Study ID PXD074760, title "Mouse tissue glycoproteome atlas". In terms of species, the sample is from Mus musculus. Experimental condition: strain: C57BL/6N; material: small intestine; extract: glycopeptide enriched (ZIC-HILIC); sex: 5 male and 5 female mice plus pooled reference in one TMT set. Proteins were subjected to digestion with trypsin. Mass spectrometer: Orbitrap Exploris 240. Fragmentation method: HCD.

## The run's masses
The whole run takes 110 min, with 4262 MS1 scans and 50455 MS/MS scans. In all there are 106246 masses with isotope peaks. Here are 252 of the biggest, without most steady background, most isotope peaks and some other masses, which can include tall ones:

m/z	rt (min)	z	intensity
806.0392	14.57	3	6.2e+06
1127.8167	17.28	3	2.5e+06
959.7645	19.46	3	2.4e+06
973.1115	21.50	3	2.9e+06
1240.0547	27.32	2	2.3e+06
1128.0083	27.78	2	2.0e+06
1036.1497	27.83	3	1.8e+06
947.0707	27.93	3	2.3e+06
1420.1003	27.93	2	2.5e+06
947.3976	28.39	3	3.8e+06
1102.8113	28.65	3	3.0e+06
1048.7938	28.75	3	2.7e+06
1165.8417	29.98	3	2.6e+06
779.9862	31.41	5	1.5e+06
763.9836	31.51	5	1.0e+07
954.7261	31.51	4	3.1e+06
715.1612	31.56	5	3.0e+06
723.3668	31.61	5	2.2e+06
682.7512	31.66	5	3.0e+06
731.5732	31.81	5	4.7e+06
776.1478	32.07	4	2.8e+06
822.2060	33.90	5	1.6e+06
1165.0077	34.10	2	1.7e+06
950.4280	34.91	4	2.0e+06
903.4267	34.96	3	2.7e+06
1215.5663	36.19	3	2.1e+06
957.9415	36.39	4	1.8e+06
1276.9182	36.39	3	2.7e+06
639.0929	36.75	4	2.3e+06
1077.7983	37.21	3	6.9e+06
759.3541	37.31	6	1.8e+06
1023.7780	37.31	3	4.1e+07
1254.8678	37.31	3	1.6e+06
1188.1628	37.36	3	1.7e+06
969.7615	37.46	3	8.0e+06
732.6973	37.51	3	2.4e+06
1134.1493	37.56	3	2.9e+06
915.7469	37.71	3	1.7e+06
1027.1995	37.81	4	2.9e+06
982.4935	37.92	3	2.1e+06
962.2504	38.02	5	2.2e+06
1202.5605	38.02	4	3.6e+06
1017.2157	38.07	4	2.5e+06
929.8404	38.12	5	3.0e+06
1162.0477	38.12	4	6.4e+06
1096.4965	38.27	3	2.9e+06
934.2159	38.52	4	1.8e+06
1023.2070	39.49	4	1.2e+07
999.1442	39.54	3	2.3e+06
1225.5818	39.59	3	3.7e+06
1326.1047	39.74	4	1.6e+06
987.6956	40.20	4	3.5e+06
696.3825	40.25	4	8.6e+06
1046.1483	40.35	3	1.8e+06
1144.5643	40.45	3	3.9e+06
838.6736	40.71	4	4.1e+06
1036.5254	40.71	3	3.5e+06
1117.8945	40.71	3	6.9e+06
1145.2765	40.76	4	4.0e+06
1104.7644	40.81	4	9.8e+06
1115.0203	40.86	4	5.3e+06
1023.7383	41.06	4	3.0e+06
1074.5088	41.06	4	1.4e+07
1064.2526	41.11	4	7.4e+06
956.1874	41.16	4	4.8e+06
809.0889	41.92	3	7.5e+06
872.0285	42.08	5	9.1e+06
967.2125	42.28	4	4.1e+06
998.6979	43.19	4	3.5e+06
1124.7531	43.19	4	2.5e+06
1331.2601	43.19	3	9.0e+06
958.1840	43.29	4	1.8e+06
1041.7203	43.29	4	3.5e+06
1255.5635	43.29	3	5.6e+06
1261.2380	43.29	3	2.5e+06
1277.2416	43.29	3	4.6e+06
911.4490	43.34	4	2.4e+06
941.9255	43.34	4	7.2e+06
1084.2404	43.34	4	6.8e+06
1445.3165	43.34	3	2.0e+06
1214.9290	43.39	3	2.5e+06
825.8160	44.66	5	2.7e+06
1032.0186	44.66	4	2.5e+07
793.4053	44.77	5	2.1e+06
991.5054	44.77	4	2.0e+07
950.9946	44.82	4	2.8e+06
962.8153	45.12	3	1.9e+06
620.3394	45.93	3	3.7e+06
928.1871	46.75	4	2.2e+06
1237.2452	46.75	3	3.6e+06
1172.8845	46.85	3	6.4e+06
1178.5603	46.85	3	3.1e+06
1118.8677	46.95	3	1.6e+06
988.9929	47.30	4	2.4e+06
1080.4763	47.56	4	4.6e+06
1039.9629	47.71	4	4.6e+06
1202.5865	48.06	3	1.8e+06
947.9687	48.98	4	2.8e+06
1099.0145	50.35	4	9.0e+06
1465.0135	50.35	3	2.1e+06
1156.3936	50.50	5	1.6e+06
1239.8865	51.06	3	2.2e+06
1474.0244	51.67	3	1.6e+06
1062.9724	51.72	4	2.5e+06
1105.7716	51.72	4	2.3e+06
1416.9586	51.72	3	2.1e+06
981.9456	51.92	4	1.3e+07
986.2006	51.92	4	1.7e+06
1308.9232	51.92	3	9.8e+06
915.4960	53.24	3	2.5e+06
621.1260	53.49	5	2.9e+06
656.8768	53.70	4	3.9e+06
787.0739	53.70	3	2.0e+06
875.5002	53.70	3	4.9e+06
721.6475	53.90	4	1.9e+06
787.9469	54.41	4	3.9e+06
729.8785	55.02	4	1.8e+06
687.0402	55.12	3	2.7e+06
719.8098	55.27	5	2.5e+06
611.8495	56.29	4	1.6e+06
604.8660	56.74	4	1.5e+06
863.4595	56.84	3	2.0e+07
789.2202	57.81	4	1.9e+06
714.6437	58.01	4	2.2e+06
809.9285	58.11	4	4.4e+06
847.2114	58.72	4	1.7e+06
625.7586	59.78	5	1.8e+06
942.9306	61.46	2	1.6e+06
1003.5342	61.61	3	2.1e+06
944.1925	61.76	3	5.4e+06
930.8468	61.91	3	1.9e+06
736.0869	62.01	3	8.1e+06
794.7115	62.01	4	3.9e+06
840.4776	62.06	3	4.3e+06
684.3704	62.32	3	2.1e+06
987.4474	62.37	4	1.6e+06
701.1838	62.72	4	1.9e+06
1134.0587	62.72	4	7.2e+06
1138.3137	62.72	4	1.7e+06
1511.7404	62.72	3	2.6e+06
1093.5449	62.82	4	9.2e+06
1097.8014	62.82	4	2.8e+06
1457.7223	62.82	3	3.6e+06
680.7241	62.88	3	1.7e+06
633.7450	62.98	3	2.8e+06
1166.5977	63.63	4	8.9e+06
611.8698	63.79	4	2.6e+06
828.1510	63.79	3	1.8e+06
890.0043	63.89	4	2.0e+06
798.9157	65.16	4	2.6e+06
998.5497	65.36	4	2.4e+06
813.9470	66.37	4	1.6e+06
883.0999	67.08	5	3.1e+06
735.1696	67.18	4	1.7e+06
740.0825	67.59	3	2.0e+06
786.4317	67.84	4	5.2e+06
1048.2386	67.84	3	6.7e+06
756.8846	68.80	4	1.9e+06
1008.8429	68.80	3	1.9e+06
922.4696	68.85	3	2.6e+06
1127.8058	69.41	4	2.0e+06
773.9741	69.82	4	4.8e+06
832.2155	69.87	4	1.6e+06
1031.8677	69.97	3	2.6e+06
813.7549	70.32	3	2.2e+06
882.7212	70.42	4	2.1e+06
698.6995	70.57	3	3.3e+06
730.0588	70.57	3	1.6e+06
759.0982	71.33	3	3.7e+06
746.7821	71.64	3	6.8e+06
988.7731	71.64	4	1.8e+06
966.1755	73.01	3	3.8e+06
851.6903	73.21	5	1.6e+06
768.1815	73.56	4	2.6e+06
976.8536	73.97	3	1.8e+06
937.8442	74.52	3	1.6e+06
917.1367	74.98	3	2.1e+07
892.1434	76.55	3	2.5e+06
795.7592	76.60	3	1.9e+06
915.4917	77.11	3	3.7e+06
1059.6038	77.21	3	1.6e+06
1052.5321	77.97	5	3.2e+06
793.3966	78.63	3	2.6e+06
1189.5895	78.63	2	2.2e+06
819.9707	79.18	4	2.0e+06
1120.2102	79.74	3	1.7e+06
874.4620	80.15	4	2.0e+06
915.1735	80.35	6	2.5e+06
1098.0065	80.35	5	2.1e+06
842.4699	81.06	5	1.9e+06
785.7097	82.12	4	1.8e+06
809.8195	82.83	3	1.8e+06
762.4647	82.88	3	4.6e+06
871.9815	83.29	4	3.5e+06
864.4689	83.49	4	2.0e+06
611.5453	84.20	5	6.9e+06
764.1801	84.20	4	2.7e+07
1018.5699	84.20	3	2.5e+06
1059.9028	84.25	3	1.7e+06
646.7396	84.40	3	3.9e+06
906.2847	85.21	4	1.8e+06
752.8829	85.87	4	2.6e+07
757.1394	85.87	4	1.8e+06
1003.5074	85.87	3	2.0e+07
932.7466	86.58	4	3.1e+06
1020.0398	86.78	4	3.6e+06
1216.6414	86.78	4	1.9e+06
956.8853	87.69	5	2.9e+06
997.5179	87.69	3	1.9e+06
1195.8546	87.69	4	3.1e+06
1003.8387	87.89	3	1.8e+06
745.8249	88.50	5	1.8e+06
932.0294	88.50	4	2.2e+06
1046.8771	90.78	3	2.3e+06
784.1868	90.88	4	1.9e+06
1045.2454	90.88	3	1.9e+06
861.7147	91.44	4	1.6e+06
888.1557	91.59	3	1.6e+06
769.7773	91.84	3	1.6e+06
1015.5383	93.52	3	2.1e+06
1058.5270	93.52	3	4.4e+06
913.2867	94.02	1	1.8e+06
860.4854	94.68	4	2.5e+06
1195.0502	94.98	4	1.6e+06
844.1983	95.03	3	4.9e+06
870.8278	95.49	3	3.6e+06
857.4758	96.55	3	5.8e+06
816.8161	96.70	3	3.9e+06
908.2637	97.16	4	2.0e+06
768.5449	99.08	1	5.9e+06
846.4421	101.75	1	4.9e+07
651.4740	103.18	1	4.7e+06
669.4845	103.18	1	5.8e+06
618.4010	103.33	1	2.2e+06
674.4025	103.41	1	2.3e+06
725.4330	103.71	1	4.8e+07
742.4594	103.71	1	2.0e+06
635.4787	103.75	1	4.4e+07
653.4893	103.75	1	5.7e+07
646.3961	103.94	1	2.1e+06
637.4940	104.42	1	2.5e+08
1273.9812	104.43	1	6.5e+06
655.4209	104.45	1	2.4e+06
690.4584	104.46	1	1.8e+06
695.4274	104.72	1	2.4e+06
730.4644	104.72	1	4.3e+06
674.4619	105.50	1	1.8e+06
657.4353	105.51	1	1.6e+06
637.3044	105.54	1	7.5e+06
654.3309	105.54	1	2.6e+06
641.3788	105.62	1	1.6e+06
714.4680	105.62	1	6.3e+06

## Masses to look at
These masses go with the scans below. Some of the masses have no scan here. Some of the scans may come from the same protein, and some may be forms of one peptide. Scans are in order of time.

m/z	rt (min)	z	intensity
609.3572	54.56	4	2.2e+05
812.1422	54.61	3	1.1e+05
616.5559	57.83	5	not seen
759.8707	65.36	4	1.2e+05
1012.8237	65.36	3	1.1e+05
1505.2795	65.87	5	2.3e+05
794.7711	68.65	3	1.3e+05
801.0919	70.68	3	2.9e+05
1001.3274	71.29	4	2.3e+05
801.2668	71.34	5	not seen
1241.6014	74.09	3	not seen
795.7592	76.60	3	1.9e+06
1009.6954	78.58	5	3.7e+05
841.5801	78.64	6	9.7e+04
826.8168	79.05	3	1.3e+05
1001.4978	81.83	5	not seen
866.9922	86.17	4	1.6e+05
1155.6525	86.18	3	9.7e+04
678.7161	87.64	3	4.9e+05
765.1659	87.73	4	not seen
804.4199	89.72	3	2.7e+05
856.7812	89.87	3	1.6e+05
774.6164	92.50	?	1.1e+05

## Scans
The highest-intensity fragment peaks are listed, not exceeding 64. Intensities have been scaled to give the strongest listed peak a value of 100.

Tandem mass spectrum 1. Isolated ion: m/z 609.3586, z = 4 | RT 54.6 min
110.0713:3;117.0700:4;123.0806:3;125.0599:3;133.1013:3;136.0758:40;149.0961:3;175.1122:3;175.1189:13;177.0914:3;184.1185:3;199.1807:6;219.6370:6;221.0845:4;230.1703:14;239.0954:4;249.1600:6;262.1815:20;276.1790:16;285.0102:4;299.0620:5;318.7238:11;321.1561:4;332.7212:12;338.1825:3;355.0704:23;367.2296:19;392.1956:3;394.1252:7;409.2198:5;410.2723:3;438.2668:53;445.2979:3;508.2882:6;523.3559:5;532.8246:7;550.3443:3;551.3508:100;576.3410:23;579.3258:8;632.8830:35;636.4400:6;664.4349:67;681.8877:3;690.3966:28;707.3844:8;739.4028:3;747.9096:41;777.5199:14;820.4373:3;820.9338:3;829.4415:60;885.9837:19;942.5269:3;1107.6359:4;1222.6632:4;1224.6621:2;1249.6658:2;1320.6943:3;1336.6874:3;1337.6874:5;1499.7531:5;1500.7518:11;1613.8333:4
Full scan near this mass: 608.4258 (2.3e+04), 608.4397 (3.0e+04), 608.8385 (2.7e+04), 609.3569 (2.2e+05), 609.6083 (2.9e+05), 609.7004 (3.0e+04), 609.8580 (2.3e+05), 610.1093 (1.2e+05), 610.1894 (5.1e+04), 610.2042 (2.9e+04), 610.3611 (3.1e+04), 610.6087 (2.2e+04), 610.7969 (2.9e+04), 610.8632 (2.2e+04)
What each peak is: y1 = 175.1189, y2 = 338.1825, y3 = 409.2198, y4 = 508.2882, y5 = 579.3258, y6 = 707.3844, y7^2 = 532.8246, y8^2 = 576.3410, y9^2 = 632.8830, y10^2 = 690.3966, y11^2 = 747.9096, y12^2 = 829.4415, y13^2 = 885.9837, y14^2 = 942.5269, b1 = 367.2296, b1^2 = 184.1185, b2 = 438.2668, b2^2 = 219.6370, b3 = 551.3508, b3^2 = 276.1790, b4 = 664.4349, b4^2 = 332.7212, b5 = 777.5199, y2-NH3 = 321.1561, y3-NH3 = 392.1956, y10-NH3^2 = 681.8877, y11-NH3^2 = 739.4028, y12-H2O^2 = 820.4373, y12-NH3^2 = 820.9338, a2 = 410.2723, a3 = 523.3559, a4 = 636.4400, int(YDD) = 394.1252, int(SK[+229.1629]) = 445.2979, imm H = 110.0713, imm Y = 136.0758, intact tag = 230.1703
Shortlist:
  [+229.1629]-HALIIYDDLSK[+229.1629]QAVAYR - near certain, 99%
From: ATP synthase F(1) complex subunit alpha, mitochondrial (Atp5f1a, Q03265)

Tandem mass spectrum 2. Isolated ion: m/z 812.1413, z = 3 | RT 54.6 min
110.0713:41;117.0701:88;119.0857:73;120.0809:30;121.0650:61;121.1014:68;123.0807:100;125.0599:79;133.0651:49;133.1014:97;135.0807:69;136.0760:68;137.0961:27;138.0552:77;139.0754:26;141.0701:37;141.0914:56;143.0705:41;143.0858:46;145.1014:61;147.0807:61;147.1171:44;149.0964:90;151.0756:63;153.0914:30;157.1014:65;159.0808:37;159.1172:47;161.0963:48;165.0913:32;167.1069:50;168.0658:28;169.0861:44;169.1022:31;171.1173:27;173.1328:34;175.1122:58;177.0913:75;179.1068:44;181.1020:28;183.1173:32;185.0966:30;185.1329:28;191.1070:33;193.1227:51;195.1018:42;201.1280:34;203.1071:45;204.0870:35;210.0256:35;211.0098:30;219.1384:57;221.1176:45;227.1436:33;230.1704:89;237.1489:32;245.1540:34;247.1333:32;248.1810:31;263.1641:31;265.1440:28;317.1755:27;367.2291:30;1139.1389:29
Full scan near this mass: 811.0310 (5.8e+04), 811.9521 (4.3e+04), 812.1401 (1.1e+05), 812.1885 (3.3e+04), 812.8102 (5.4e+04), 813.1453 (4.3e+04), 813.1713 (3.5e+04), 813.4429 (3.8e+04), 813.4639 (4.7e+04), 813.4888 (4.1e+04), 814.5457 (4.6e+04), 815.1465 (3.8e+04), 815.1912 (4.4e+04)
What each peak is: b1 = 367.2291, imm H = 110.0713, imm Y = 136.0760, intact tag = 230.1704
Shortlist:
  [+229.1629]-HALIIYDDLSK[+229.1629]QAVAYR - toss-up, 60%
  [+229.1629]-VIMITGDNK[+229.1629]GTAVAIC[+57.0215]RR with an M+1 precursor - long shot, 5%
  something unlisted - long shot, 35%
Another sequence also explains some of the peaks.
From: ATP synthase F(1) complex subunit alpha, mitochondrial (Atp5f1a, Q03265), if the peptide is right

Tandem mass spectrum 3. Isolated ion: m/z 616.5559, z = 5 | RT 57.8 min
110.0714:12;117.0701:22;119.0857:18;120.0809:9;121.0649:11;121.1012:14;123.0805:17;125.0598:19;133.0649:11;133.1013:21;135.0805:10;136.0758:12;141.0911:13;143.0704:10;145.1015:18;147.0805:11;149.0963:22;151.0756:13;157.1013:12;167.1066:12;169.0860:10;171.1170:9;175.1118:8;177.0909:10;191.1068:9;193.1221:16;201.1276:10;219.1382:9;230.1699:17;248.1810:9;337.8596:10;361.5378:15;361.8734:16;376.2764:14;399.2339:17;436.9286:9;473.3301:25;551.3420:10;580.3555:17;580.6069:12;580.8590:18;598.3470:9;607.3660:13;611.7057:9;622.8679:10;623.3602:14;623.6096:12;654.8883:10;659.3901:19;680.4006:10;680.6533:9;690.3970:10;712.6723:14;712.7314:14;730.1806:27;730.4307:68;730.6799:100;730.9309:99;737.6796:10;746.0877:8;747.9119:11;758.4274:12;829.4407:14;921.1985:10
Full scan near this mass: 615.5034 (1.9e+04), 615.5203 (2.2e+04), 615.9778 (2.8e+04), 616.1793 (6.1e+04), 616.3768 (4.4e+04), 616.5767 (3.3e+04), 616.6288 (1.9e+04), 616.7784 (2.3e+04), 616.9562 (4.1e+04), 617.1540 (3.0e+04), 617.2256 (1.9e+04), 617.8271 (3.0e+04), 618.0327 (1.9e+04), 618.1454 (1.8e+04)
What each peak is: y10^2 = 690.3970, y11^2 = 747.9119, y12^2 = 829.4407, b5^3 = 337.8596, b6^3 = 361.5378, b7^2 = 598.3470, b7^3 = 399.2339, b8^2 = 654.8883, b8^3 = 436.9286, imm H = 110.0714, imm Y = 136.0758, intact tag = 230.1699, b6^3+i = 361.8734
Shortlist:
  [+229.1629]-DN[+0.9840]GK[+229.1629]HALIIYDDLSK[+229.1629]QAVAYR - long shot, 30%
  something unlisted - likely, 70%
From: ATP synthase F(1) complex subunit alpha, mitochondrial (Atp5f1a, Q03265), if the peptide is right

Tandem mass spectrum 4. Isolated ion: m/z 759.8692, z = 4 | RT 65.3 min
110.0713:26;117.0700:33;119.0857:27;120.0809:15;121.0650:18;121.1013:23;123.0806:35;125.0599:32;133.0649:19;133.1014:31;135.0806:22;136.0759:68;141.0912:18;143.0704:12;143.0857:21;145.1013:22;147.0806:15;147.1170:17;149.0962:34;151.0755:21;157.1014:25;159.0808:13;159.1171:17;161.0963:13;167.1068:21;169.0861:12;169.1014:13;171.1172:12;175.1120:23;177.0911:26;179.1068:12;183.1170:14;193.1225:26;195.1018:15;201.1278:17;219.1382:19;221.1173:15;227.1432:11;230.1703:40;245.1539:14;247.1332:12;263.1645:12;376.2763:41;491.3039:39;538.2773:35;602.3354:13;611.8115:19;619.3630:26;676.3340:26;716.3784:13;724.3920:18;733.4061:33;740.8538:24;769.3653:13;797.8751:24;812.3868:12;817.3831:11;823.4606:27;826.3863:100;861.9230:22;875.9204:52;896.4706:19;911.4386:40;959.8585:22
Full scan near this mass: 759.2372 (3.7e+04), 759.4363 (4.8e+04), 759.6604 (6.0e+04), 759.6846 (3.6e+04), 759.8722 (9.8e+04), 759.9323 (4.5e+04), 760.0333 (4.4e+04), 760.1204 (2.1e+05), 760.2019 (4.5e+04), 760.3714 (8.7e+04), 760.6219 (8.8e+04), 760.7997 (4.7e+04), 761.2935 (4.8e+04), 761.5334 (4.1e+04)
What each peak is: y1 = 376.2763, y2 = 491.3039, y3 = 619.3630, y4 = 733.4061, y5 = 896.4706, b4 = 724.3920, b5 = 823.4606, b7^2 = 538.2773, b8^2 = 611.8115, b9^2 = 676.3340, b10^2 = 740.8538, b11^2 = 769.3653, b12^2 = 797.8751, b13^2 = 826.3863, b14^2 = 875.9204, b15^2 = 911.4386, y3-NH3 = 602.3354, y4-NH3 = 716.3784, b13-H2O^2 = 817.3831, imm H = 110.0713, imm F = 120.0809, imm Y = 136.0759, intact tag = 230.1703
Shortlist:
  [+229.1629]-VTYMVHDFEEGGGVAMGMYNQDK[+229.1629] - near certain, 99%
From: Isocitrate dehydrogenase [NADP] cytoplasmic (Idh1, O88844)

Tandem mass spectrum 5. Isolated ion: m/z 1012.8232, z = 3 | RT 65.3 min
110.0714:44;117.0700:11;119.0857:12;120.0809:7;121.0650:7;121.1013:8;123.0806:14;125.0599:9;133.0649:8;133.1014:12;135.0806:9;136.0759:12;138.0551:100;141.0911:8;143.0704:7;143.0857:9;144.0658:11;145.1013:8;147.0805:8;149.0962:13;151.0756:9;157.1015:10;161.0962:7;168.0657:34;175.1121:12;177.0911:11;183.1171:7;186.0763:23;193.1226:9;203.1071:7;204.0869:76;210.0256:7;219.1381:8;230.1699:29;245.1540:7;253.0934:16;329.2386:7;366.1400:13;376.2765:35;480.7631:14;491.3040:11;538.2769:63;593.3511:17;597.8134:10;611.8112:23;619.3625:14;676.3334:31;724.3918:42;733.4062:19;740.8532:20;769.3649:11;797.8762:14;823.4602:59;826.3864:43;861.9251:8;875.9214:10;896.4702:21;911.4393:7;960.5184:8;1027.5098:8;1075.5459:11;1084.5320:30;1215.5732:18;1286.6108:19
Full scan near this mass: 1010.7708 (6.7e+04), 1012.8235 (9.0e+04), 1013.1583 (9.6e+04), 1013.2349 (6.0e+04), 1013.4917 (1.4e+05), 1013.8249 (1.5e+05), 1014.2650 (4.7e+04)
The same neutral mass as scan 4, in a different charge state and at about the same time. Shared peaks include that scan's b13^2, b14^2, b15^2, y1, y2, y3, y4 and y5.
What each peak is: y1 = 376.2765, y2 = 491.3040, y3 = 619.3625, y4 = 733.4062, y5 = 896.4702, y6 = 1027.5098, y7 = 1084.5320, y8 = 1215.5732, y9 = 1286.6108, b1 = 329.2386, b3 = 593.3511, b4 = 724.3918, b5 = 823.4602, b6 = 960.5184, b6^2 = 480.7631, b7 = 1075.5459, b7^2 = 538.2769, b8^2 = 611.8112, b9^2 = 676.3334, b10^2 = 740.8532, b11^2 = 769.3649, b12^2 = 797.8762, b13^2 = 826.3864, b14^2 = 875.9214, b15^2 = 911.4393, int(HD) = 253.0934, imm H = 110.0714, imm F = 120.0809, imm Y = 136.0759, intact tag = 230.1699
Shortlist:
  [+229.1629]-VTYMVHDFEEGGGVAMGMYNQDK[+229.1629] - near certain, 99%
From: Isocitrate dehydrogenase [NADP] cytoplasmic (Idh1, O88844)

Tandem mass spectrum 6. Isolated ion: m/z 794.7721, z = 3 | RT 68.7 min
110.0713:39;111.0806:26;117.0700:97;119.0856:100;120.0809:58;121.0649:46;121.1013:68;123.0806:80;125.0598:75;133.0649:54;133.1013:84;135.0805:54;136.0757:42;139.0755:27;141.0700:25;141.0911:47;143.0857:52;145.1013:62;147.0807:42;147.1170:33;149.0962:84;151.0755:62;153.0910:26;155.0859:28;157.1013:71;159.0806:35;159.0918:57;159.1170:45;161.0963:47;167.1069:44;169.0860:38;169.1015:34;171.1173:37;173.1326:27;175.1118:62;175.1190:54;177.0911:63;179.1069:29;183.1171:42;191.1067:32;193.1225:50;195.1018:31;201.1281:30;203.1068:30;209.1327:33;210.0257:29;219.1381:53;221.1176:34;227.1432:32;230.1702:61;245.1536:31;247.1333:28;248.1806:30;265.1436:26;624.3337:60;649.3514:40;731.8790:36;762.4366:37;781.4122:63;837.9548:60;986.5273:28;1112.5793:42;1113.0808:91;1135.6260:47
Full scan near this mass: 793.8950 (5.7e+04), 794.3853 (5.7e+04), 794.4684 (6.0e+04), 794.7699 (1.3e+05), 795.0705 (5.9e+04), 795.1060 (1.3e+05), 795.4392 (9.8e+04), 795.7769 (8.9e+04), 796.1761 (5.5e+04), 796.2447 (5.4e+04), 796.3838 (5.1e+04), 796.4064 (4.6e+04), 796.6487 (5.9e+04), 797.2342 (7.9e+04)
What each peak is: y1 = 175.1190, y10 = 1135.6260, b4 = 649.3514, b5 = 762.4366, b9^2 = 624.3337, b12^2 = 731.8790, b13^2 = 781.4122, b14^2 = 837.9548, imm F = 120.0809, imm Y = 136.0757, imm W = 159.0918, intact tag = 230.1702
Shortlist:
  [+229.1629]-AAYNLVRDDGSAVIWVTFR - very likely, 90%
From: Coactosin-like protein (Cotl1, Q9CQI6)

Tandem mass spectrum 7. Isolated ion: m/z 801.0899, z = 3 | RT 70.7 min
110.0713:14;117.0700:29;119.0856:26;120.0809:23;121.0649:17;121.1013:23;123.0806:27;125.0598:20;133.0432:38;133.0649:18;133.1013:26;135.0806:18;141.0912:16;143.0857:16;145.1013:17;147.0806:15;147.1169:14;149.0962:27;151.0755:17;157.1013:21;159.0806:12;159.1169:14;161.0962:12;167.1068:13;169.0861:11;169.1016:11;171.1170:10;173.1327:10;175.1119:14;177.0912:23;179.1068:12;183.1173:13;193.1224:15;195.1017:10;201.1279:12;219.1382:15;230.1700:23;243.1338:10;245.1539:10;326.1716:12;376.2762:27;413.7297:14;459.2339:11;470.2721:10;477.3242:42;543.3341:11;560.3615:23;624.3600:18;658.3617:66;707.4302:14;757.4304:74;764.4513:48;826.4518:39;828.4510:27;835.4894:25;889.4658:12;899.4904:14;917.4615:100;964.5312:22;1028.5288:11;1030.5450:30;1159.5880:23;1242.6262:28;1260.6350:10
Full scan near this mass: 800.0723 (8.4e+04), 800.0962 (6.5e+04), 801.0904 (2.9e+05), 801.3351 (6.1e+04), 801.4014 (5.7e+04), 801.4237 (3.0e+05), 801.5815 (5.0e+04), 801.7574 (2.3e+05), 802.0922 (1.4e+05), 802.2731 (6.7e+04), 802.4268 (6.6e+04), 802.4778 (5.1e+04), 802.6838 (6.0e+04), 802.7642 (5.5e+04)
What each peak is: y1 = 376.2762, y2 = 477.3242, y3 = 624.3600, y5 = 828.4510, y6 = 899.4904, y7 = 1028.5288, b3 = 543.3341, b4 = 658.3617, b5 = 757.4304, b6 = 917.4615, b7 = 1030.5450, b8 = 1159.5880, b9 = 1260.6350, y3-CH4SO = 560.3615, y4-CH4SO = 707.4302, y5-CH4SO = 764.4513, y6-CH4SO = 835.4894, y7-CH4SO = 964.5312, b9-H2O = 1242.6262, a6 = 889.4658, imm F = 120.0809, imm C(cam) = 133.0432, intact tag = 230.1700
Shortlist:
  [+229.1629]-ALEDVC[+57.0215]IETIEAGFM[+15.9949]TK[+229.1629] - near certain, 99%
From: Isocitrate dehydrogenase [NADP] cytoplasmic (Idh1, O88844)

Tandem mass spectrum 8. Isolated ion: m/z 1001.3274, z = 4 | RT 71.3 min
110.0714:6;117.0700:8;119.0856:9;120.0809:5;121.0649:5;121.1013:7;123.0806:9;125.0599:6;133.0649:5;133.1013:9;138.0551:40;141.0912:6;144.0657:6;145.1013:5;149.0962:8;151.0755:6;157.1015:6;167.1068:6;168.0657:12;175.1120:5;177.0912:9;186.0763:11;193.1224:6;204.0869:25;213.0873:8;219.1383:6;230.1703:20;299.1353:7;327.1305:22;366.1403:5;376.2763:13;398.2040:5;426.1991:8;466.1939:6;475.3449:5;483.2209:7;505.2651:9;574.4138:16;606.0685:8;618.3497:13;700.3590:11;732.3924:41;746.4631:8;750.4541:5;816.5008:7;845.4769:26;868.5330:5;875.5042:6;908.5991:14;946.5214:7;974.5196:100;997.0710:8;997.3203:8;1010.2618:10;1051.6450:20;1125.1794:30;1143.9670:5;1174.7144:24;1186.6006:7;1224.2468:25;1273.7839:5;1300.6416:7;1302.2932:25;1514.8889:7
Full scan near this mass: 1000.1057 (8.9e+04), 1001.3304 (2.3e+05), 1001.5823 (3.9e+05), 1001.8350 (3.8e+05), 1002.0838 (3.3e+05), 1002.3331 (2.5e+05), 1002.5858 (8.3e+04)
What each peak is: y1 = 376.2763, y2 = 475.3449, y3 = 574.4138, y5 = 746.4631, y6 = 875.5042, y10^2 = 908.5991, y10^3 = 606.0685, y13^2 = 1051.6450, y14^2 = 1125.1794, y14^3 = 750.4541, y15^2 = 1174.7144, y16^2 = 1224.2468, y16^3 = 816.5008, y17^2 = 1273.7839, y18^2 = 1302.2932, y18^3 = 868.5330, y22^2 = 1514.8889, y22^3 = 1010.2618, b3 = 505.2651, b4 = 618.3497, b5 = 732.3924, b6 = 845.4769, b7 = 974.5196, b9 = 1186.6006, b10 = 1300.6416, a7 = 946.5214, precursor-NH3^4 = 997.0710, int(PD) = 213.0873, int(PDN) = 327.1305, int(PDNV) = 426.1991, int(PDNVG) = 483.2209, imm F = 120.0809, intact tag = 230.1703, precursor-NH3^4+i = 997.3203
Shortlist:
  [+229.1629]-GMSLNLEPDNVGVVVFGNDK[+229.1629]LIK[+229.1629]EGDVVK[+229.1629] - near certain, 99%
From: ATP synthase F(1) complex subunit alpha, mitochondrial (Atp5f1a, Q03265)

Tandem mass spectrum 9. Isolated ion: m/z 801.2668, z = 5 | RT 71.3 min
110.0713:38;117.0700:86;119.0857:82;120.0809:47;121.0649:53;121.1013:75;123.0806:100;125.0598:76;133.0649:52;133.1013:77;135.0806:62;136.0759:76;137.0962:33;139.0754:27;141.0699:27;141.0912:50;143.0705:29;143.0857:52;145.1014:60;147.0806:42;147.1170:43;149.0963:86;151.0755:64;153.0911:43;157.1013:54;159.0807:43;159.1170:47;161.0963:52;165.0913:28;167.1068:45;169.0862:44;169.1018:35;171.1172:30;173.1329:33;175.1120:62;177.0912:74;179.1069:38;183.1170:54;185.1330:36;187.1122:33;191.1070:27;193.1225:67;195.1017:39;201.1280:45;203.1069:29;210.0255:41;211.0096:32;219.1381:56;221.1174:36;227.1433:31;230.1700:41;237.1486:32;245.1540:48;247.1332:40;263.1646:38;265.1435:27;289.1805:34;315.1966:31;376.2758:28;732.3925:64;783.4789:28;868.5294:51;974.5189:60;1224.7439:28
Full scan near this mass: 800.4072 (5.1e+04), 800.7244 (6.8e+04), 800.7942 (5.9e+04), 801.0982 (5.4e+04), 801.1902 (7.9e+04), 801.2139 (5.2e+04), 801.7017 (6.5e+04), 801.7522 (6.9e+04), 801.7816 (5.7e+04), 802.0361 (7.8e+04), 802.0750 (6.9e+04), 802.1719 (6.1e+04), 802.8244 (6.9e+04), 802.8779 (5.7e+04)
The same neutral mass as scan 8, in a different charge state and at about the same time. Shared peaks include scan 8's b5, b7, y1 and y18^3.
What each peak is: y1 = 376.2758, y15^3 = 783.4789, y18^3 = 868.5294, b5 = 732.3925, b7 = 974.5189, imm F = 120.0809, intact tag = 230.1700
Shortlist:
  [+229.1629]-GMSLNLEPDNVGVVVFGNDK[+229.1629]LIK[+229.1629]EGDVVK[+229.1629] - toss-up, 60%
  something unlisted - toss-up, 40%
From: ATP synthase F(1) complex subunit alpha, mitochondrial (Atp5f1a, Q03265), if the peptide is right

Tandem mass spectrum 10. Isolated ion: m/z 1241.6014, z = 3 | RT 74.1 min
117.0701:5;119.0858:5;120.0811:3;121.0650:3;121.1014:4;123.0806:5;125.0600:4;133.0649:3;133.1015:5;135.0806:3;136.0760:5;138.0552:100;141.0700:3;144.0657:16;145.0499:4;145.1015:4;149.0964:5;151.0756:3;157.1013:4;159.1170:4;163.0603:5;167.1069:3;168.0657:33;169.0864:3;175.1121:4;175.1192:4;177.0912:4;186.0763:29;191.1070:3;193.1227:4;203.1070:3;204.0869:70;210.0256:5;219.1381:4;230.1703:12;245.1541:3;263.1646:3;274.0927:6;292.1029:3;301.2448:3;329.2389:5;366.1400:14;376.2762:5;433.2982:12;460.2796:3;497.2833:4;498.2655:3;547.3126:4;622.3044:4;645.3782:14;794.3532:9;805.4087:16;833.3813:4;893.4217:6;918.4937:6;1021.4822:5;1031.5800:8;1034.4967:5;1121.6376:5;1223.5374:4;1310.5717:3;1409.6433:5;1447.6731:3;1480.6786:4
What each peak is: y1 = 376.2762, y2 = 433.2982, y4 = 645.3782, y5 = 805.4087, y6 = 918.4937, y7 = 1031.5800, y28^3 = 1034.4967, b3 = 622.3044, b5 = 794.3532, b6 = 893.4217, b7 = 1021.4822, b9 = 1223.5374, b10 = 1310.5717, b11 = 1409.6433, b12 = 1480.6786, imm Y = 136.0760, intact tag = 230.1703
Shortlist:
  [+229.1629]-NYDGDVQSDSVAQGYGSLGMMTSVLIC[+57.0215]PDGK[+229.1629] - very likely, 90%
From: Isocitrate dehydrogenase [NADP] cytoplasmic (Idh1, O88844)

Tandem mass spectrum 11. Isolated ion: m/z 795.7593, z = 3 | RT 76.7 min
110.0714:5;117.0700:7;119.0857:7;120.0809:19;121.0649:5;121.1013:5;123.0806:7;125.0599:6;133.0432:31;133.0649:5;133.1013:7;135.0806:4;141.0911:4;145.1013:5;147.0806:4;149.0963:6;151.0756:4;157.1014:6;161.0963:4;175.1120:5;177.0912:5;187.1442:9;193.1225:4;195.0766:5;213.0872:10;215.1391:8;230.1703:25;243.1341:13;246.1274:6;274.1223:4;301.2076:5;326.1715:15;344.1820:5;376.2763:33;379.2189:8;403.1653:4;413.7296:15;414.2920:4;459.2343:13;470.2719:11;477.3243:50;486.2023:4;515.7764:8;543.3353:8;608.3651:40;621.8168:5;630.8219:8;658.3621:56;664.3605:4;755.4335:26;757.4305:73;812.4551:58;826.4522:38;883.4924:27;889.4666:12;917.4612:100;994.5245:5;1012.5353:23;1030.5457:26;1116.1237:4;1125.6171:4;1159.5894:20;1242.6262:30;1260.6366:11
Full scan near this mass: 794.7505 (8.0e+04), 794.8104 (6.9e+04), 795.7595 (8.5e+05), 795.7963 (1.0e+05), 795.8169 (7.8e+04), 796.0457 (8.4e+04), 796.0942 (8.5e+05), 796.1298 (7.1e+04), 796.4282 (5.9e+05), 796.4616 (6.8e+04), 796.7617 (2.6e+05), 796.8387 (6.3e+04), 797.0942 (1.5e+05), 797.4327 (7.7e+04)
Relative to scan 7, the neutral mass is about 15.99 Da lighter. Shared peaks include that scan's b4, b5, b6, b7, b8, b9, y1 and y2. Moved by the same mass: scan 7's y3 to 608.3651, y5 to 812.4551, y6 to 883.4924, y7 to 1012.5353.
What each peak is: y1 = 376.2763, y2 = 477.3243, y3 = 608.3651, y4 = 755.4335, y5 = 812.4551, y6 = 883.4924, y7 = 1012.5353, y8 = 1125.6171, b1 = 301.2076, b2 = 414.2920, b3 = 543.3353, b4 = 658.3621, b5 = 757.4305, b6 = 917.4612, b7 = 1030.5457, b8 = 1159.5894, b9 = 1260.6366, y7-H2O = 994.5245, b9-H2O = 1242.6262, a6 = 889.4666, int(TI-CO) = 187.1442, int(TI) = 215.1391, int(LE) = 243.1341, int(C[+57.0215]I-CO) = 246.1274, int(C[+57.0215]I) = 274.1223, int(IET-H2O) = 326.1715, int(IET) = 344.1820, int(C[+57.0215]IE) = 403.1653, imm F = 120.0809, imm C(cam) = 133.0432, intact tag = 230.1703
Shortlist:
  [+229.1629]-ALEDVC[+57.0215]IETIEAGFMTK[+229.1629] - near certain, 99%
From: Isocitrate dehydrogenase [NADP] cytoplasmic (Idh1, O88844)

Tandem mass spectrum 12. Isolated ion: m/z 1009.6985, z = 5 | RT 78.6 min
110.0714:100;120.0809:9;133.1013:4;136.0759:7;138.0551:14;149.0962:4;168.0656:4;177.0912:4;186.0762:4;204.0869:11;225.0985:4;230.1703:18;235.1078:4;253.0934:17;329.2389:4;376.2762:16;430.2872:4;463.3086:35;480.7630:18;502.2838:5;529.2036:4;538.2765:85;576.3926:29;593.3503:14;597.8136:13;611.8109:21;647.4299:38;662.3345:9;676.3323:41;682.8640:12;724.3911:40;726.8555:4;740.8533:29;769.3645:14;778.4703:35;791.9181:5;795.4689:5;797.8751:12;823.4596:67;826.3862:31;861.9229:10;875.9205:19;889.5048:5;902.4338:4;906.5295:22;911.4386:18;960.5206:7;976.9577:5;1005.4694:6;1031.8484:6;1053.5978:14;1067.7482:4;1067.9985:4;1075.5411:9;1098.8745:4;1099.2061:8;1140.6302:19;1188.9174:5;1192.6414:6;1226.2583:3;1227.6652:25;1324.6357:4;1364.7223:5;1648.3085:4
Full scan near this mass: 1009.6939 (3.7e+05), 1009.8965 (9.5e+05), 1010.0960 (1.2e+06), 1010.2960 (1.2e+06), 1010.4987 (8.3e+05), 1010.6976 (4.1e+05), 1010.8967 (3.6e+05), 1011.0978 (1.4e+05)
Against scan 5, the neutral mass is about 2008.01 Da heavier. The peaks in common include scan 5's b9^2, b10^2, b11^2, b12^2, b13^2, b14^2, b15^2 and y1.
What each peak is: y1 = 376.2762, y2 = 463.3086, y3 = 576.3926, y4 = 647.4299, y5 = 778.4703, y6 = 906.5295, y7 = 1053.5978, y8 = 1140.6302, y9 = 1227.6652, y10 = 1364.7223, y10^2 = 682.8640, y12^2 = 791.9181, y17^2 = 1192.6414, y25^3 = 1098.8745, y29^3 = 1188.9174, b1 = 329.2389, b2 = 430.2872, b3 = 593.3503, b4 = 724.3911, b5 = 823.4596, b6 = 960.5206, b6^2 = 480.7630, b7 = 1075.5411, b7^2 = 538.2765, b8^2 = 611.8109, b9^2 = 676.3323, b10^2 = 740.8533, b11^2 = 769.3645, b12^2 = 797.8751, b13^2 = 826.3862, b14^2 = 875.9205, b15^2 = 911.4386, b16^2 = 976.9577, b17^2 = 1005.4694, y6-NH3 = 889.5048, b15-H2O^2 = 902.4338, a5 = 795.4689, int(HS) = 225.0985, int(SF) = 235.1078, int(HD) = 253.0934, int(HDFE) = 529.2036, imm H = 110.0714, imm F = 120.0809, imm Y = 136.0759, intact tag = 230.1703, y25^3+i = 1099.2061
Shortlist:
  [+229.1629]-VTYMVHDFEEGGGVAMGMYNQDK[+229.1629]SIEDFAHSSFQMALSK[+229.1629] - near certain, 99%
From: Isocitrate dehydrogenase [NADP] cytoplasmic (Idh1, O88844)

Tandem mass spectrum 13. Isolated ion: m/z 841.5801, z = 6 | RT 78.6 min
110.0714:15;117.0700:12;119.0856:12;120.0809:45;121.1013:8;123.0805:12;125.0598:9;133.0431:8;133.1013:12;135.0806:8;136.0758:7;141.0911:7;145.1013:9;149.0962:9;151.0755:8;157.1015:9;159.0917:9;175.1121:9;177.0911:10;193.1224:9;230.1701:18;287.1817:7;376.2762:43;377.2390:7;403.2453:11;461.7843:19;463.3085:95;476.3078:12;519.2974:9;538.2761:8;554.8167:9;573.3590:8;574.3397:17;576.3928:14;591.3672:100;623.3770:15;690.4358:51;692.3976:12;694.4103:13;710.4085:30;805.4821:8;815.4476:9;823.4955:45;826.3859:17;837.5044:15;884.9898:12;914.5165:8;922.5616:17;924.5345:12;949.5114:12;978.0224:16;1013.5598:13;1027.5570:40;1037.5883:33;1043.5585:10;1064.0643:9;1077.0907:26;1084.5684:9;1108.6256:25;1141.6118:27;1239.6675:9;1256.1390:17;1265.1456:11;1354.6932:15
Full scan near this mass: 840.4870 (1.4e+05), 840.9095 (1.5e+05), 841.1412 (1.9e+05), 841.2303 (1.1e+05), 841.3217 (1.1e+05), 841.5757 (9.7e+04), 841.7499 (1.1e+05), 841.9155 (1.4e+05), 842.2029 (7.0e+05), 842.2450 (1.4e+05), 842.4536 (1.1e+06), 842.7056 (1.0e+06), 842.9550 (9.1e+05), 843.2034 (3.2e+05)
The same neutral mass as scan 12, in a different charge state and at about the same time. Recurring here: scan 12's b7^2, b13^2, y1, y2 and y3.
What each peak is: y1 = 376.2762, y2 = 463.3085, y3 = 576.3928, b7^2 = 538.2761, b13^2 = 826.3859, imm H = 110.0714, imm F = 120.0809, imm Y = 136.0758, intact tag = 230.1701
Shortlist:
  [+229.1629]-VTYMVHDFEEGGGVAMGMYNQDK[+229.1629]SIEDFAHSSFQMALSK[+229.1629] - toss-up, 60%
  something unlisted - toss-up, 40%
From: Isocitrate dehydrogenase [NADP] cytoplasmic (Idh1, O88844), if the peptide is right

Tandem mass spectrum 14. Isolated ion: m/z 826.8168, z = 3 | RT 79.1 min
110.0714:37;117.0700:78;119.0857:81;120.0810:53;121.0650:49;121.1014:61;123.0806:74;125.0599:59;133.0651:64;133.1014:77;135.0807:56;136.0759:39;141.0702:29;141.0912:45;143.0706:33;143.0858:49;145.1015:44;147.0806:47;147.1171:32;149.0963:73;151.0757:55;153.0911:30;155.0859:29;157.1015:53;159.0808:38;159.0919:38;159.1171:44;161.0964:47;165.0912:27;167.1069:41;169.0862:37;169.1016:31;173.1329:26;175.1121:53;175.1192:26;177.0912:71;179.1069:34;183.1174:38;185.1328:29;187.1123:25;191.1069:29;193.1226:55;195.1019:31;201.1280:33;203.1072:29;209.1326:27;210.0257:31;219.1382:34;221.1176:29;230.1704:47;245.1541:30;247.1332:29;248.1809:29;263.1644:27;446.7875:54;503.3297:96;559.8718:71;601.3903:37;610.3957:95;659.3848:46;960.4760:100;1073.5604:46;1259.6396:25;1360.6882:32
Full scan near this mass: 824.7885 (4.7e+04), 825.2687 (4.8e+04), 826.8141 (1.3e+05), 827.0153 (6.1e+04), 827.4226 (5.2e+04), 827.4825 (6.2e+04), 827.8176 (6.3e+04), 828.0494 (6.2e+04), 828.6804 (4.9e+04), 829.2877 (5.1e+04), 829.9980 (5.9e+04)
What each peak is: y1 = 175.1192, y6 = 659.3848, y9 = 960.4760, y10 = 1073.5604, y11 = 1259.6396, y12 = 1360.6882, b4^2 = 446.7875, b5^2 = 503.3297, b6^2 = 559.8718, b7^2 = 610.3957, b7-H2O^2 = 601.3903, imm F = 120.0810, imm W = 159.0919, intact tag = 230.1704
Shortlist:
  [+229.1629]-SK[+229.1629]FALITWIGEDVSGLQR - very likely, 90%
From: Coactosin-like protein (Cotl1, Q9CQI6)

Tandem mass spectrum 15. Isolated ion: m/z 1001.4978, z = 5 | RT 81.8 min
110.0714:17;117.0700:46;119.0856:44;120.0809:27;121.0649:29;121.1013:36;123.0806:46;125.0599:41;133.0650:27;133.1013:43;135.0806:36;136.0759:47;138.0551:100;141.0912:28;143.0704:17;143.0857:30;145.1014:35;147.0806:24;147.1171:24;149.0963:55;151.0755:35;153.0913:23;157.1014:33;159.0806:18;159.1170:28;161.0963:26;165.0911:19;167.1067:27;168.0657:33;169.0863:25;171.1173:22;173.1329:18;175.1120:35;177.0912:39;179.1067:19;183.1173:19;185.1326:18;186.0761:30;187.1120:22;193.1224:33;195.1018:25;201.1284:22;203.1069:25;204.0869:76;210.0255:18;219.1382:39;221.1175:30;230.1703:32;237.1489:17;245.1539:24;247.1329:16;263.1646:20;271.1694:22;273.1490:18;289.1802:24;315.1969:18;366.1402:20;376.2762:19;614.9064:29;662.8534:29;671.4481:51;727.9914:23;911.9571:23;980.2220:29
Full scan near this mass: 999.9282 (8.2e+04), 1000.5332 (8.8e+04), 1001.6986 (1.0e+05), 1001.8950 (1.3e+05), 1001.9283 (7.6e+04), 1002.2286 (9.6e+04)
What each peak is: y1 = 376.2762, b7^2 = 662.8534, b12^2 = 911.9571, imm H = 110.0714, imm F = 120.0809, imm Y = 136.0759, intact tag = 230.1703
Shortlist:
  [+229.1629]-FTVK[+229.1629]DC[+57.0215]DPNTGEIDEEGYEDEYVLEDLEVTVADHIQK[+229.1629] with an M+1 precursor - toss-up, 50%
  [+229.1629]-QELQEDC[+57.0215]EQMQVQQSGLLESLRQELTEQRVAC[+57.0215]C[+57.0215]EHQK[+229.1629] - long shot, 10%
  [+229.1629]-FTVK[+229.1629]DC[+57.0215]DPNTGEIDEEGYEDEYVLEDLEVTVADHIQ[+0.9840]K[+229.1629] - long shot, 5%
  something unlisted - long shot, 35%
From: Coatomer subunit gamma-1 (Copg1, Q9QZE5), if the peptide is right

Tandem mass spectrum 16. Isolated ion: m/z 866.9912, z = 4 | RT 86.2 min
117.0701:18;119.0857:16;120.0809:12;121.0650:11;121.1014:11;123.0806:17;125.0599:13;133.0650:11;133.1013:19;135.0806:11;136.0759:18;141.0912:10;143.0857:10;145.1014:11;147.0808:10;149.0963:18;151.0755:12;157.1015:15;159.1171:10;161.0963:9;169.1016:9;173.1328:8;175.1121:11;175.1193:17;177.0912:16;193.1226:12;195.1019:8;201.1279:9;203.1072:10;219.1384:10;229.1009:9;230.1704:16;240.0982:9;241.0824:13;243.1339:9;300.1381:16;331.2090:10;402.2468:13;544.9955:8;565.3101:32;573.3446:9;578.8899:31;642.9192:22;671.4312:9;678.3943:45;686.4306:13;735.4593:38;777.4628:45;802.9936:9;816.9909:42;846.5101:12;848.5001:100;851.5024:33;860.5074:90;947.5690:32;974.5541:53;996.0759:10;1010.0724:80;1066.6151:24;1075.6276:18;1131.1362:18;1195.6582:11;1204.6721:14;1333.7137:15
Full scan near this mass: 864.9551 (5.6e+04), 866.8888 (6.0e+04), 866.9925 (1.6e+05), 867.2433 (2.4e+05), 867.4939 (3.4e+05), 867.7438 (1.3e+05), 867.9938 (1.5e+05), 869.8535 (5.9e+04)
What each peak is: y1 = 175.1193, y3 = 331.2090, y4 = 402.2468, y5 = 565.3101, y6 = 678.3943, y7 = 777.4628, y8 = 848.5001, y9 = 947.5690, y10 = 1075.6276, y11 = 1204.6721, y12 = 1333.7137, b3 = 573.3446, b4 = 686.4306, b6^2 = 578.8899, b7^2 = 642.9192, b8^2 = 671.4312, b9^2 = 735.4593, b10^2 = 816.9909, b11^2 = 860.5074, b13^2 = 974.5541, b14^2 = 1010.0724, b15^2 = 1066.6151, b16^2 = 1131.1362, b17^2 = 1195.6582, b11-H2O^2 = 851.5024, int(PM) = 229.1009, int(EL) = 243.1339, int(PMA) = 300.1381, imm Y = 136.0759, intact tag = 230.1704
Shortlist:
  [+229.1629]-LTELLK[+229.1629]QGQYSPMAIEEQVAVIYAGVR - near certain, 99%
From: ATP synthase F(1) complex subunit alpha, mitochondrial (Atp5f1a, Q03265)

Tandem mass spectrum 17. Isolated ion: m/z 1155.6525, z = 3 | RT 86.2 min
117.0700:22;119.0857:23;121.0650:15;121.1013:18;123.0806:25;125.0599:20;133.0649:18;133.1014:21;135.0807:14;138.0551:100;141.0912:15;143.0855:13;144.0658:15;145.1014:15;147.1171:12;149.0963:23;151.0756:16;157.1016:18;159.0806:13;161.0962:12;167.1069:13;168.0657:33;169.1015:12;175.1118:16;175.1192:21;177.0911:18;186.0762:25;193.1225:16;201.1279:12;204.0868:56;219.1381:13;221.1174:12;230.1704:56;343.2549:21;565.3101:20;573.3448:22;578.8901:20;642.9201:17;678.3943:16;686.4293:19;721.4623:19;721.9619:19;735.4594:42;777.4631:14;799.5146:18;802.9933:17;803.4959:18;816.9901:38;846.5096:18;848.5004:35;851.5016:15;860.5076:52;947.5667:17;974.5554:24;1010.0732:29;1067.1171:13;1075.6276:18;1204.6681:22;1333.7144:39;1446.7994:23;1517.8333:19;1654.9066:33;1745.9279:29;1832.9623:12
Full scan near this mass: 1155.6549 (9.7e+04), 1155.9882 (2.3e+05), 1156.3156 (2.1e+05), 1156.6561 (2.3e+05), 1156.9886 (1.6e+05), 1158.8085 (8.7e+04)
Same neutral mass as scan 16, at another charge and at about the same time. Shared peaks include that scan's y5, y6, y7, y8, y9, y10, y11 and y12.
What each peak is: y1 = 175.1192, y5 = 565.3101, y6 = 678.3943, y7 = 777.4631, y8 = 848.5004, y9 = 947.5667, y10 = 1075.6276, y11 = 1204.6681, y12 = 1333.7144, y13 = 1446.7994, y14 = 1517.8333, y16 = 1745.9279, y17 = 1832.9623, b1 = 343.2549, b3 = 573.3448, b4 = 686.4293, b5 = 799.5146, b6^2 = 578.8901, b7^2 = 642.9201, b9^2 = 735.4594, b10^2 = 816.9901, b11^2 = 860.5076, b13^2 = 974.5554, b14^2 = 1010.0732, b11-H2O^2 = 851.5016, intact tag = 230.1704
Shortlist:
  [+229.1629]-LTELLK[+229.1629]QGQYSPMAIEEQVAVIYAGVR - near certain, 99%
From: ATP synthase F(1) complex subunit alpha, mitochondrial (Atp5f1a, Q03265)

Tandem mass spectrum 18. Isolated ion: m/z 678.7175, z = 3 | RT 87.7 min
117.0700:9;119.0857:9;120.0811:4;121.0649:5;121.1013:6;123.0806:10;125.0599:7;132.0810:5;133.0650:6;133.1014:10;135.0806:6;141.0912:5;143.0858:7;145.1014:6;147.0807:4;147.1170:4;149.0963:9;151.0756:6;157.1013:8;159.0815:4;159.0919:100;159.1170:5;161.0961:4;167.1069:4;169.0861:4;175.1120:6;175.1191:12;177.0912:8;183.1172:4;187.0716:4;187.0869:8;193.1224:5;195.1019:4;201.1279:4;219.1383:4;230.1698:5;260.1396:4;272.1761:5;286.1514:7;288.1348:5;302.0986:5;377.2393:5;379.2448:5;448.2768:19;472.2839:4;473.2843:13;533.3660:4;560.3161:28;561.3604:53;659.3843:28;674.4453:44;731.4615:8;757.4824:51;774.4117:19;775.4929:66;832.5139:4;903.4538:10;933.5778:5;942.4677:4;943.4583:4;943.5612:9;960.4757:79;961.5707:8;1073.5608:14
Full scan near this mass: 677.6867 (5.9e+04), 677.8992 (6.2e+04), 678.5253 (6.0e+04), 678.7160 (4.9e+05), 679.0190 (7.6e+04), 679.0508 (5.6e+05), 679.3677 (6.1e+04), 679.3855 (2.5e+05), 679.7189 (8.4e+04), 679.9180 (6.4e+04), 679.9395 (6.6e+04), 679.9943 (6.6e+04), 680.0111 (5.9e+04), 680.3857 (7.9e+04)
Against scan 14, the neutral mass is about 444.30 Da lighter. The peaks in common include that scan's y1, y6, y9 and y10.
What each peak is: y1 = 175.1191, y4 = 473.2843, y5 = 560.3161, y6 = 659.3843, y7 = 774.4117, y8 = 903.4538, y9 = 960.4757, y10 = 1073.5608, b1 = 377.2393, b2 = 448.2768, b3 = 561.3604, b4 = 674.4453, b5 = 775.4929, b6 = 961.5707, y2-NH3 = 286.1514, y9-H2O = 942.4677, y9-NH3 = 943.4583, b5-H2O = 757.4824, b6-H2O = 943.5612, a3 = 533.3660, a6 = 933.5778, int(GE) = 187.0716, int(TW-CO) = 260.1396, int(TW) = 288.1348, int(GED) = 302.0986, imm F = 120.0811, imm W = 159.0919, intact tag = 230.1698
Shortlist:
  [+229.1629]-FALITWIGEDVSGLQR - near certain, 99%
From: Coactosin-like protein (Cotl1, Q9CQI6)

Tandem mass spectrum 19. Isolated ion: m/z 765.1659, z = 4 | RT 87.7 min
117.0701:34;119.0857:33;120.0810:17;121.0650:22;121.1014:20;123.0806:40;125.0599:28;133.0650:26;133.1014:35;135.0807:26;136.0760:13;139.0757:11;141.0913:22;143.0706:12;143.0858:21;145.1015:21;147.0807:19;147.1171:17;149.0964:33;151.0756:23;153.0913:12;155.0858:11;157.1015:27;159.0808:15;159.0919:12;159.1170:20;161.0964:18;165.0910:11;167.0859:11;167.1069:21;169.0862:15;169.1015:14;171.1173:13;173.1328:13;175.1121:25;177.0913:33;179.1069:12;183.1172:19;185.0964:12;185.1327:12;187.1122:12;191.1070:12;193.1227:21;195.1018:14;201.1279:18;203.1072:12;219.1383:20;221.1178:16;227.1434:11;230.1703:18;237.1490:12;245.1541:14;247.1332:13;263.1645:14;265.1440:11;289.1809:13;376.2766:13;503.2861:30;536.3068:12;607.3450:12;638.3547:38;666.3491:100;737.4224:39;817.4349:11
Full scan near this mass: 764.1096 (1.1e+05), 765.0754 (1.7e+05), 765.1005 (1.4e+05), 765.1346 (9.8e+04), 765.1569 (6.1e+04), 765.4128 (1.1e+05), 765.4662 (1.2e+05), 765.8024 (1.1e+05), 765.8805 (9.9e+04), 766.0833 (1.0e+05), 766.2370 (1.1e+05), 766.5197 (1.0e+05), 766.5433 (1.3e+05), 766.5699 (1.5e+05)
What each peak is: y1 = 376.2766, y2 = 536.3068, y3 = 607.3450, b5 = 817.4349, imm F = 120.0810, imm W = 159.0919, intact tag = 230.1703
Shortlist:
  [+229.1629]-LIDDMVAQAMK[+229.1629]SEGGFIWAC[+57.0215]K[+229.1629] - toss-up, 60%
  something unlisted - toss-up, 40%
From: Isocitrate dehydrogenase [NADP] cytoplasmic (Idh1, O88844), if the peptide is right

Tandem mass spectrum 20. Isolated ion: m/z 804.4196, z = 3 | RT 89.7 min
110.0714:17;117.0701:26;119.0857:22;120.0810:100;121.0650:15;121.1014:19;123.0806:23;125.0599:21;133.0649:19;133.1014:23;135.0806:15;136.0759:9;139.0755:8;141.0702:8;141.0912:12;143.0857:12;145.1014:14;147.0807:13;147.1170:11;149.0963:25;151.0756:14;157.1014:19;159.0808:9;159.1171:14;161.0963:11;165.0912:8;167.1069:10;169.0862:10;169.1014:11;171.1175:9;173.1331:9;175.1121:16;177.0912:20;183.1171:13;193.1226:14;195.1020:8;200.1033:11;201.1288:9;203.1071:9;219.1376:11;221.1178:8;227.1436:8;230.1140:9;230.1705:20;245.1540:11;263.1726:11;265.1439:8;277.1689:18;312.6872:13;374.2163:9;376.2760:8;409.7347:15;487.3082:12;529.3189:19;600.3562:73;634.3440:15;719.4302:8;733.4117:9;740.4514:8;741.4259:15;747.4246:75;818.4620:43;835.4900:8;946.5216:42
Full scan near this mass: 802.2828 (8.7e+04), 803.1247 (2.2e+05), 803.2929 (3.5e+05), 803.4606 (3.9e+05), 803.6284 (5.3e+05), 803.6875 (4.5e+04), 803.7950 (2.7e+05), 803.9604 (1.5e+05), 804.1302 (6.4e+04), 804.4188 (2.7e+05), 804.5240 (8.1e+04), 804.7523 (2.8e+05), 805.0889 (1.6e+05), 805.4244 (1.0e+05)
What each peak is: b3 = 529.3189, b4 = 600.3562, b5 = 747.4246, b6 = 818.4620, b7 = 946.5216, a5 = 719.4302, imm F = 120.0810, intact tag = 230.1705
Shortlist:
  [+229.1629]-EVAAFAQFGSDLDAATQQLLS - very likely, 90%
From: ATP synthase F(1) complex subunit alpha, mitochondrial (Atp5f1a, Q03265)

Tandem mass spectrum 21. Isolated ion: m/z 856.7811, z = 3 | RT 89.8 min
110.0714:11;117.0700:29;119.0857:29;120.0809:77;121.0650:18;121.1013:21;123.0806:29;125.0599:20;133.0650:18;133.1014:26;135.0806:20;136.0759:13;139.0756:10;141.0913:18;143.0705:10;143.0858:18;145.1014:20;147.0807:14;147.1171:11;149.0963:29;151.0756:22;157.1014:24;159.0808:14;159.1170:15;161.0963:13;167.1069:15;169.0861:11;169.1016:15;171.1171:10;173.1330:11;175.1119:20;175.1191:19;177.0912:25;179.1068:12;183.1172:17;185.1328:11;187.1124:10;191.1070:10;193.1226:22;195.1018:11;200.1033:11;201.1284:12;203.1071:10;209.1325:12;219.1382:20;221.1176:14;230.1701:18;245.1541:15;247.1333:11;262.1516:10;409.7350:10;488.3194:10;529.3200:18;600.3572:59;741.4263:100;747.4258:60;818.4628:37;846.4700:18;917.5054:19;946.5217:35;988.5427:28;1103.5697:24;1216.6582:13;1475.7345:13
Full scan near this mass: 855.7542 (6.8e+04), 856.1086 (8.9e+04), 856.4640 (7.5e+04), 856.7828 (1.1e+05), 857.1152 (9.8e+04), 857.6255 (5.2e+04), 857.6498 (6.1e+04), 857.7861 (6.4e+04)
Relative to scan 20, the neutral mass is about 157.08 Da heavier. Recurring here: scan 20's b3, b4, b5, b6 and b7.
What each peak is: y1 = 175.1191, y2 = 262.1516, y4 = 488.3194, y7 = 846.4700, y8 = 917.5054, y9 = 988.5427, y10 = 1103.5697, y11 = 1216.6582, y14 = 1475.7345, b3 = 529.3200, b4 = 600.3572, b5 = 747.4258, b6 = 818.4628, b7 = 946.5217, imm F = 120.0809, intact tag = 230.1701
Shortlist:
  [+229.1629]-EVAAFAQFGSDLDAATQQ[+0.9840]LLSR - toss-up, 60%
  [+229.1629]-EVAAFAQFGSDLDAATQ[+0.9840]QLLSR - toss-up, 40%
These differ only in where the modification sits.
From: ATP synthase F(1) complex subunit alpha, mitochondrial (Atp5f1a, Q03265)

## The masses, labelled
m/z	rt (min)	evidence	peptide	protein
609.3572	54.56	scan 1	[+229.1629]-HALIIYDDLSK[+229.1629]QAVAYR	Atp5f1a
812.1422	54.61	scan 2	[+229.1629]-HALIIYDDLSK[+229.1629]QAVAYR (uncertain)	Atp5f1a, if the peptide is right
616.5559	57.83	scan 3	[+229.1629]-DN[+0.9840]GK[+229.1629]HALIIYDDLSK[+229.1629]QAVAYR (only a guess)	Atp5f1a, if the peptide is right
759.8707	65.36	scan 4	[+229.1629]-VTYMVHDFEEGGGVAMGMYNQDK[+229.1629]	Idh1
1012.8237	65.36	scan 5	[+229.1629]-VTYMVHDFEEGGGVAMGMYNQDK[+229.1629]	Idh1
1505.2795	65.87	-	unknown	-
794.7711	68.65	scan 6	[+229.1629]-AAYNLVRDDGSAVIWVTFR	Cotl1
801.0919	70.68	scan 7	[+229.1629]-ALEDVC[+57.0215]IETIEAGFM[+15.9949]TK[+229.1629]	Idh1
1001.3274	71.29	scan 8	[+229.1629]-GMSLNLEPDNVGVVVFGNDK[+229.1629]LIK[+229.1629]EGDVVK[+229.1629]	Atp5f1a
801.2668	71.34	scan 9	[+229.1629]-GMSLNLEPDNVGVVVFGNDK[+229.1629]LIK[+229.1629]EGDVVK[+229.1629] (uncertain)	Atp5f1a, if the peptide is right
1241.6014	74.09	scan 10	[+229.1629]-NYDGDVQSDSVAQGYGSLGMMTSVLIC[+57.0215]PDGK[+229.1629]	Idh1
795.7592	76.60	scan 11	[+229.1629]-ALEDVC[+57.0215]IETIEAGFMTK[+229.1629]	Idh1
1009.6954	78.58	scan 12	[+229.1629]-VTYMVHDFEEGGGVAMGMYNQDK[+229.1629]SIEDFAHSSFQMALSK[+229.1629]	Idh1
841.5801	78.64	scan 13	[+229.1629]-VTYMVHDFEEGGGVAMGMYNQDK[+229.1629]SIEDFAHSSFQMALSK[+229.1629] (uncertain)	Idh1, if the peptide is right
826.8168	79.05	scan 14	[+229.1629]-SK[+229.1629]FALITWIGEDVSGLQR	Cotl1
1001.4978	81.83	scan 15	[+229.1629]-FTVK[+229.1629]DC[+57.0215]DPNTGEIDEEGYEDEYVLEDLEVTVADHIQK[+229.1629] with an M+1 precursor (uncertain)	Copg1, if the peptide is right
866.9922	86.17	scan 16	[+229.1629]-LTELLK[+229.1629]QGQYSPMAIEEQVAVIYAGVR	Atp5f1a
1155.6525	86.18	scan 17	[+229.1629]-LTELLK[+229.1629]QGQYSPMAIEEQVAVIYAGVR	Atp5f1a
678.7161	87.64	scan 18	[+229.1629]-FALITWIGEDVSGLQR	Cotl1
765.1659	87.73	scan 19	[+229.1629]-LIDDMVAQAMK[+229.1629]SEGGFIWAC[+57.0215]K[+229.1629] (uncertain)	Idh1, if the peptide is right
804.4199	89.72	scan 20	[+229.1629]-EVAAFAQFGSDLDAATQQLLS	Atp5f1a
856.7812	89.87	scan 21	[+229.1629]-EVAAFAQFGSDLDAATQQ[+0.9840]LLSR (site uncertain)	Atp5f1a
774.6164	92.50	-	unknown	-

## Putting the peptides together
- Scans 1, 8, 16, 17, 20 and 21: 5 peptides of ATP synthase F(1) complex subunit alpha, mitochondrial (Atp5f1a, Q03265). These scans cover residues 104-132, 306-322, 442-463 and 467-493 of its 553 residues. Scans 2, 3 and 9 may belong here too.
- Scans 4, 5, 7, 10, 11 and 12: 4 peptides of Isocitrate dehydrogenase [NADP] cytoplasmic (Idh1, O88844). These scans cover residues 165-203, 271-301 and 358-374 of its 414 residues. Scans 13 and 19 may belong here too.
- Scans 6, 14 and 18: 3 peptides of Coactosin-like protein (Cotl1, Q9CQI6). These scans cover residues 12-30 and 74-91 of its 142 residues.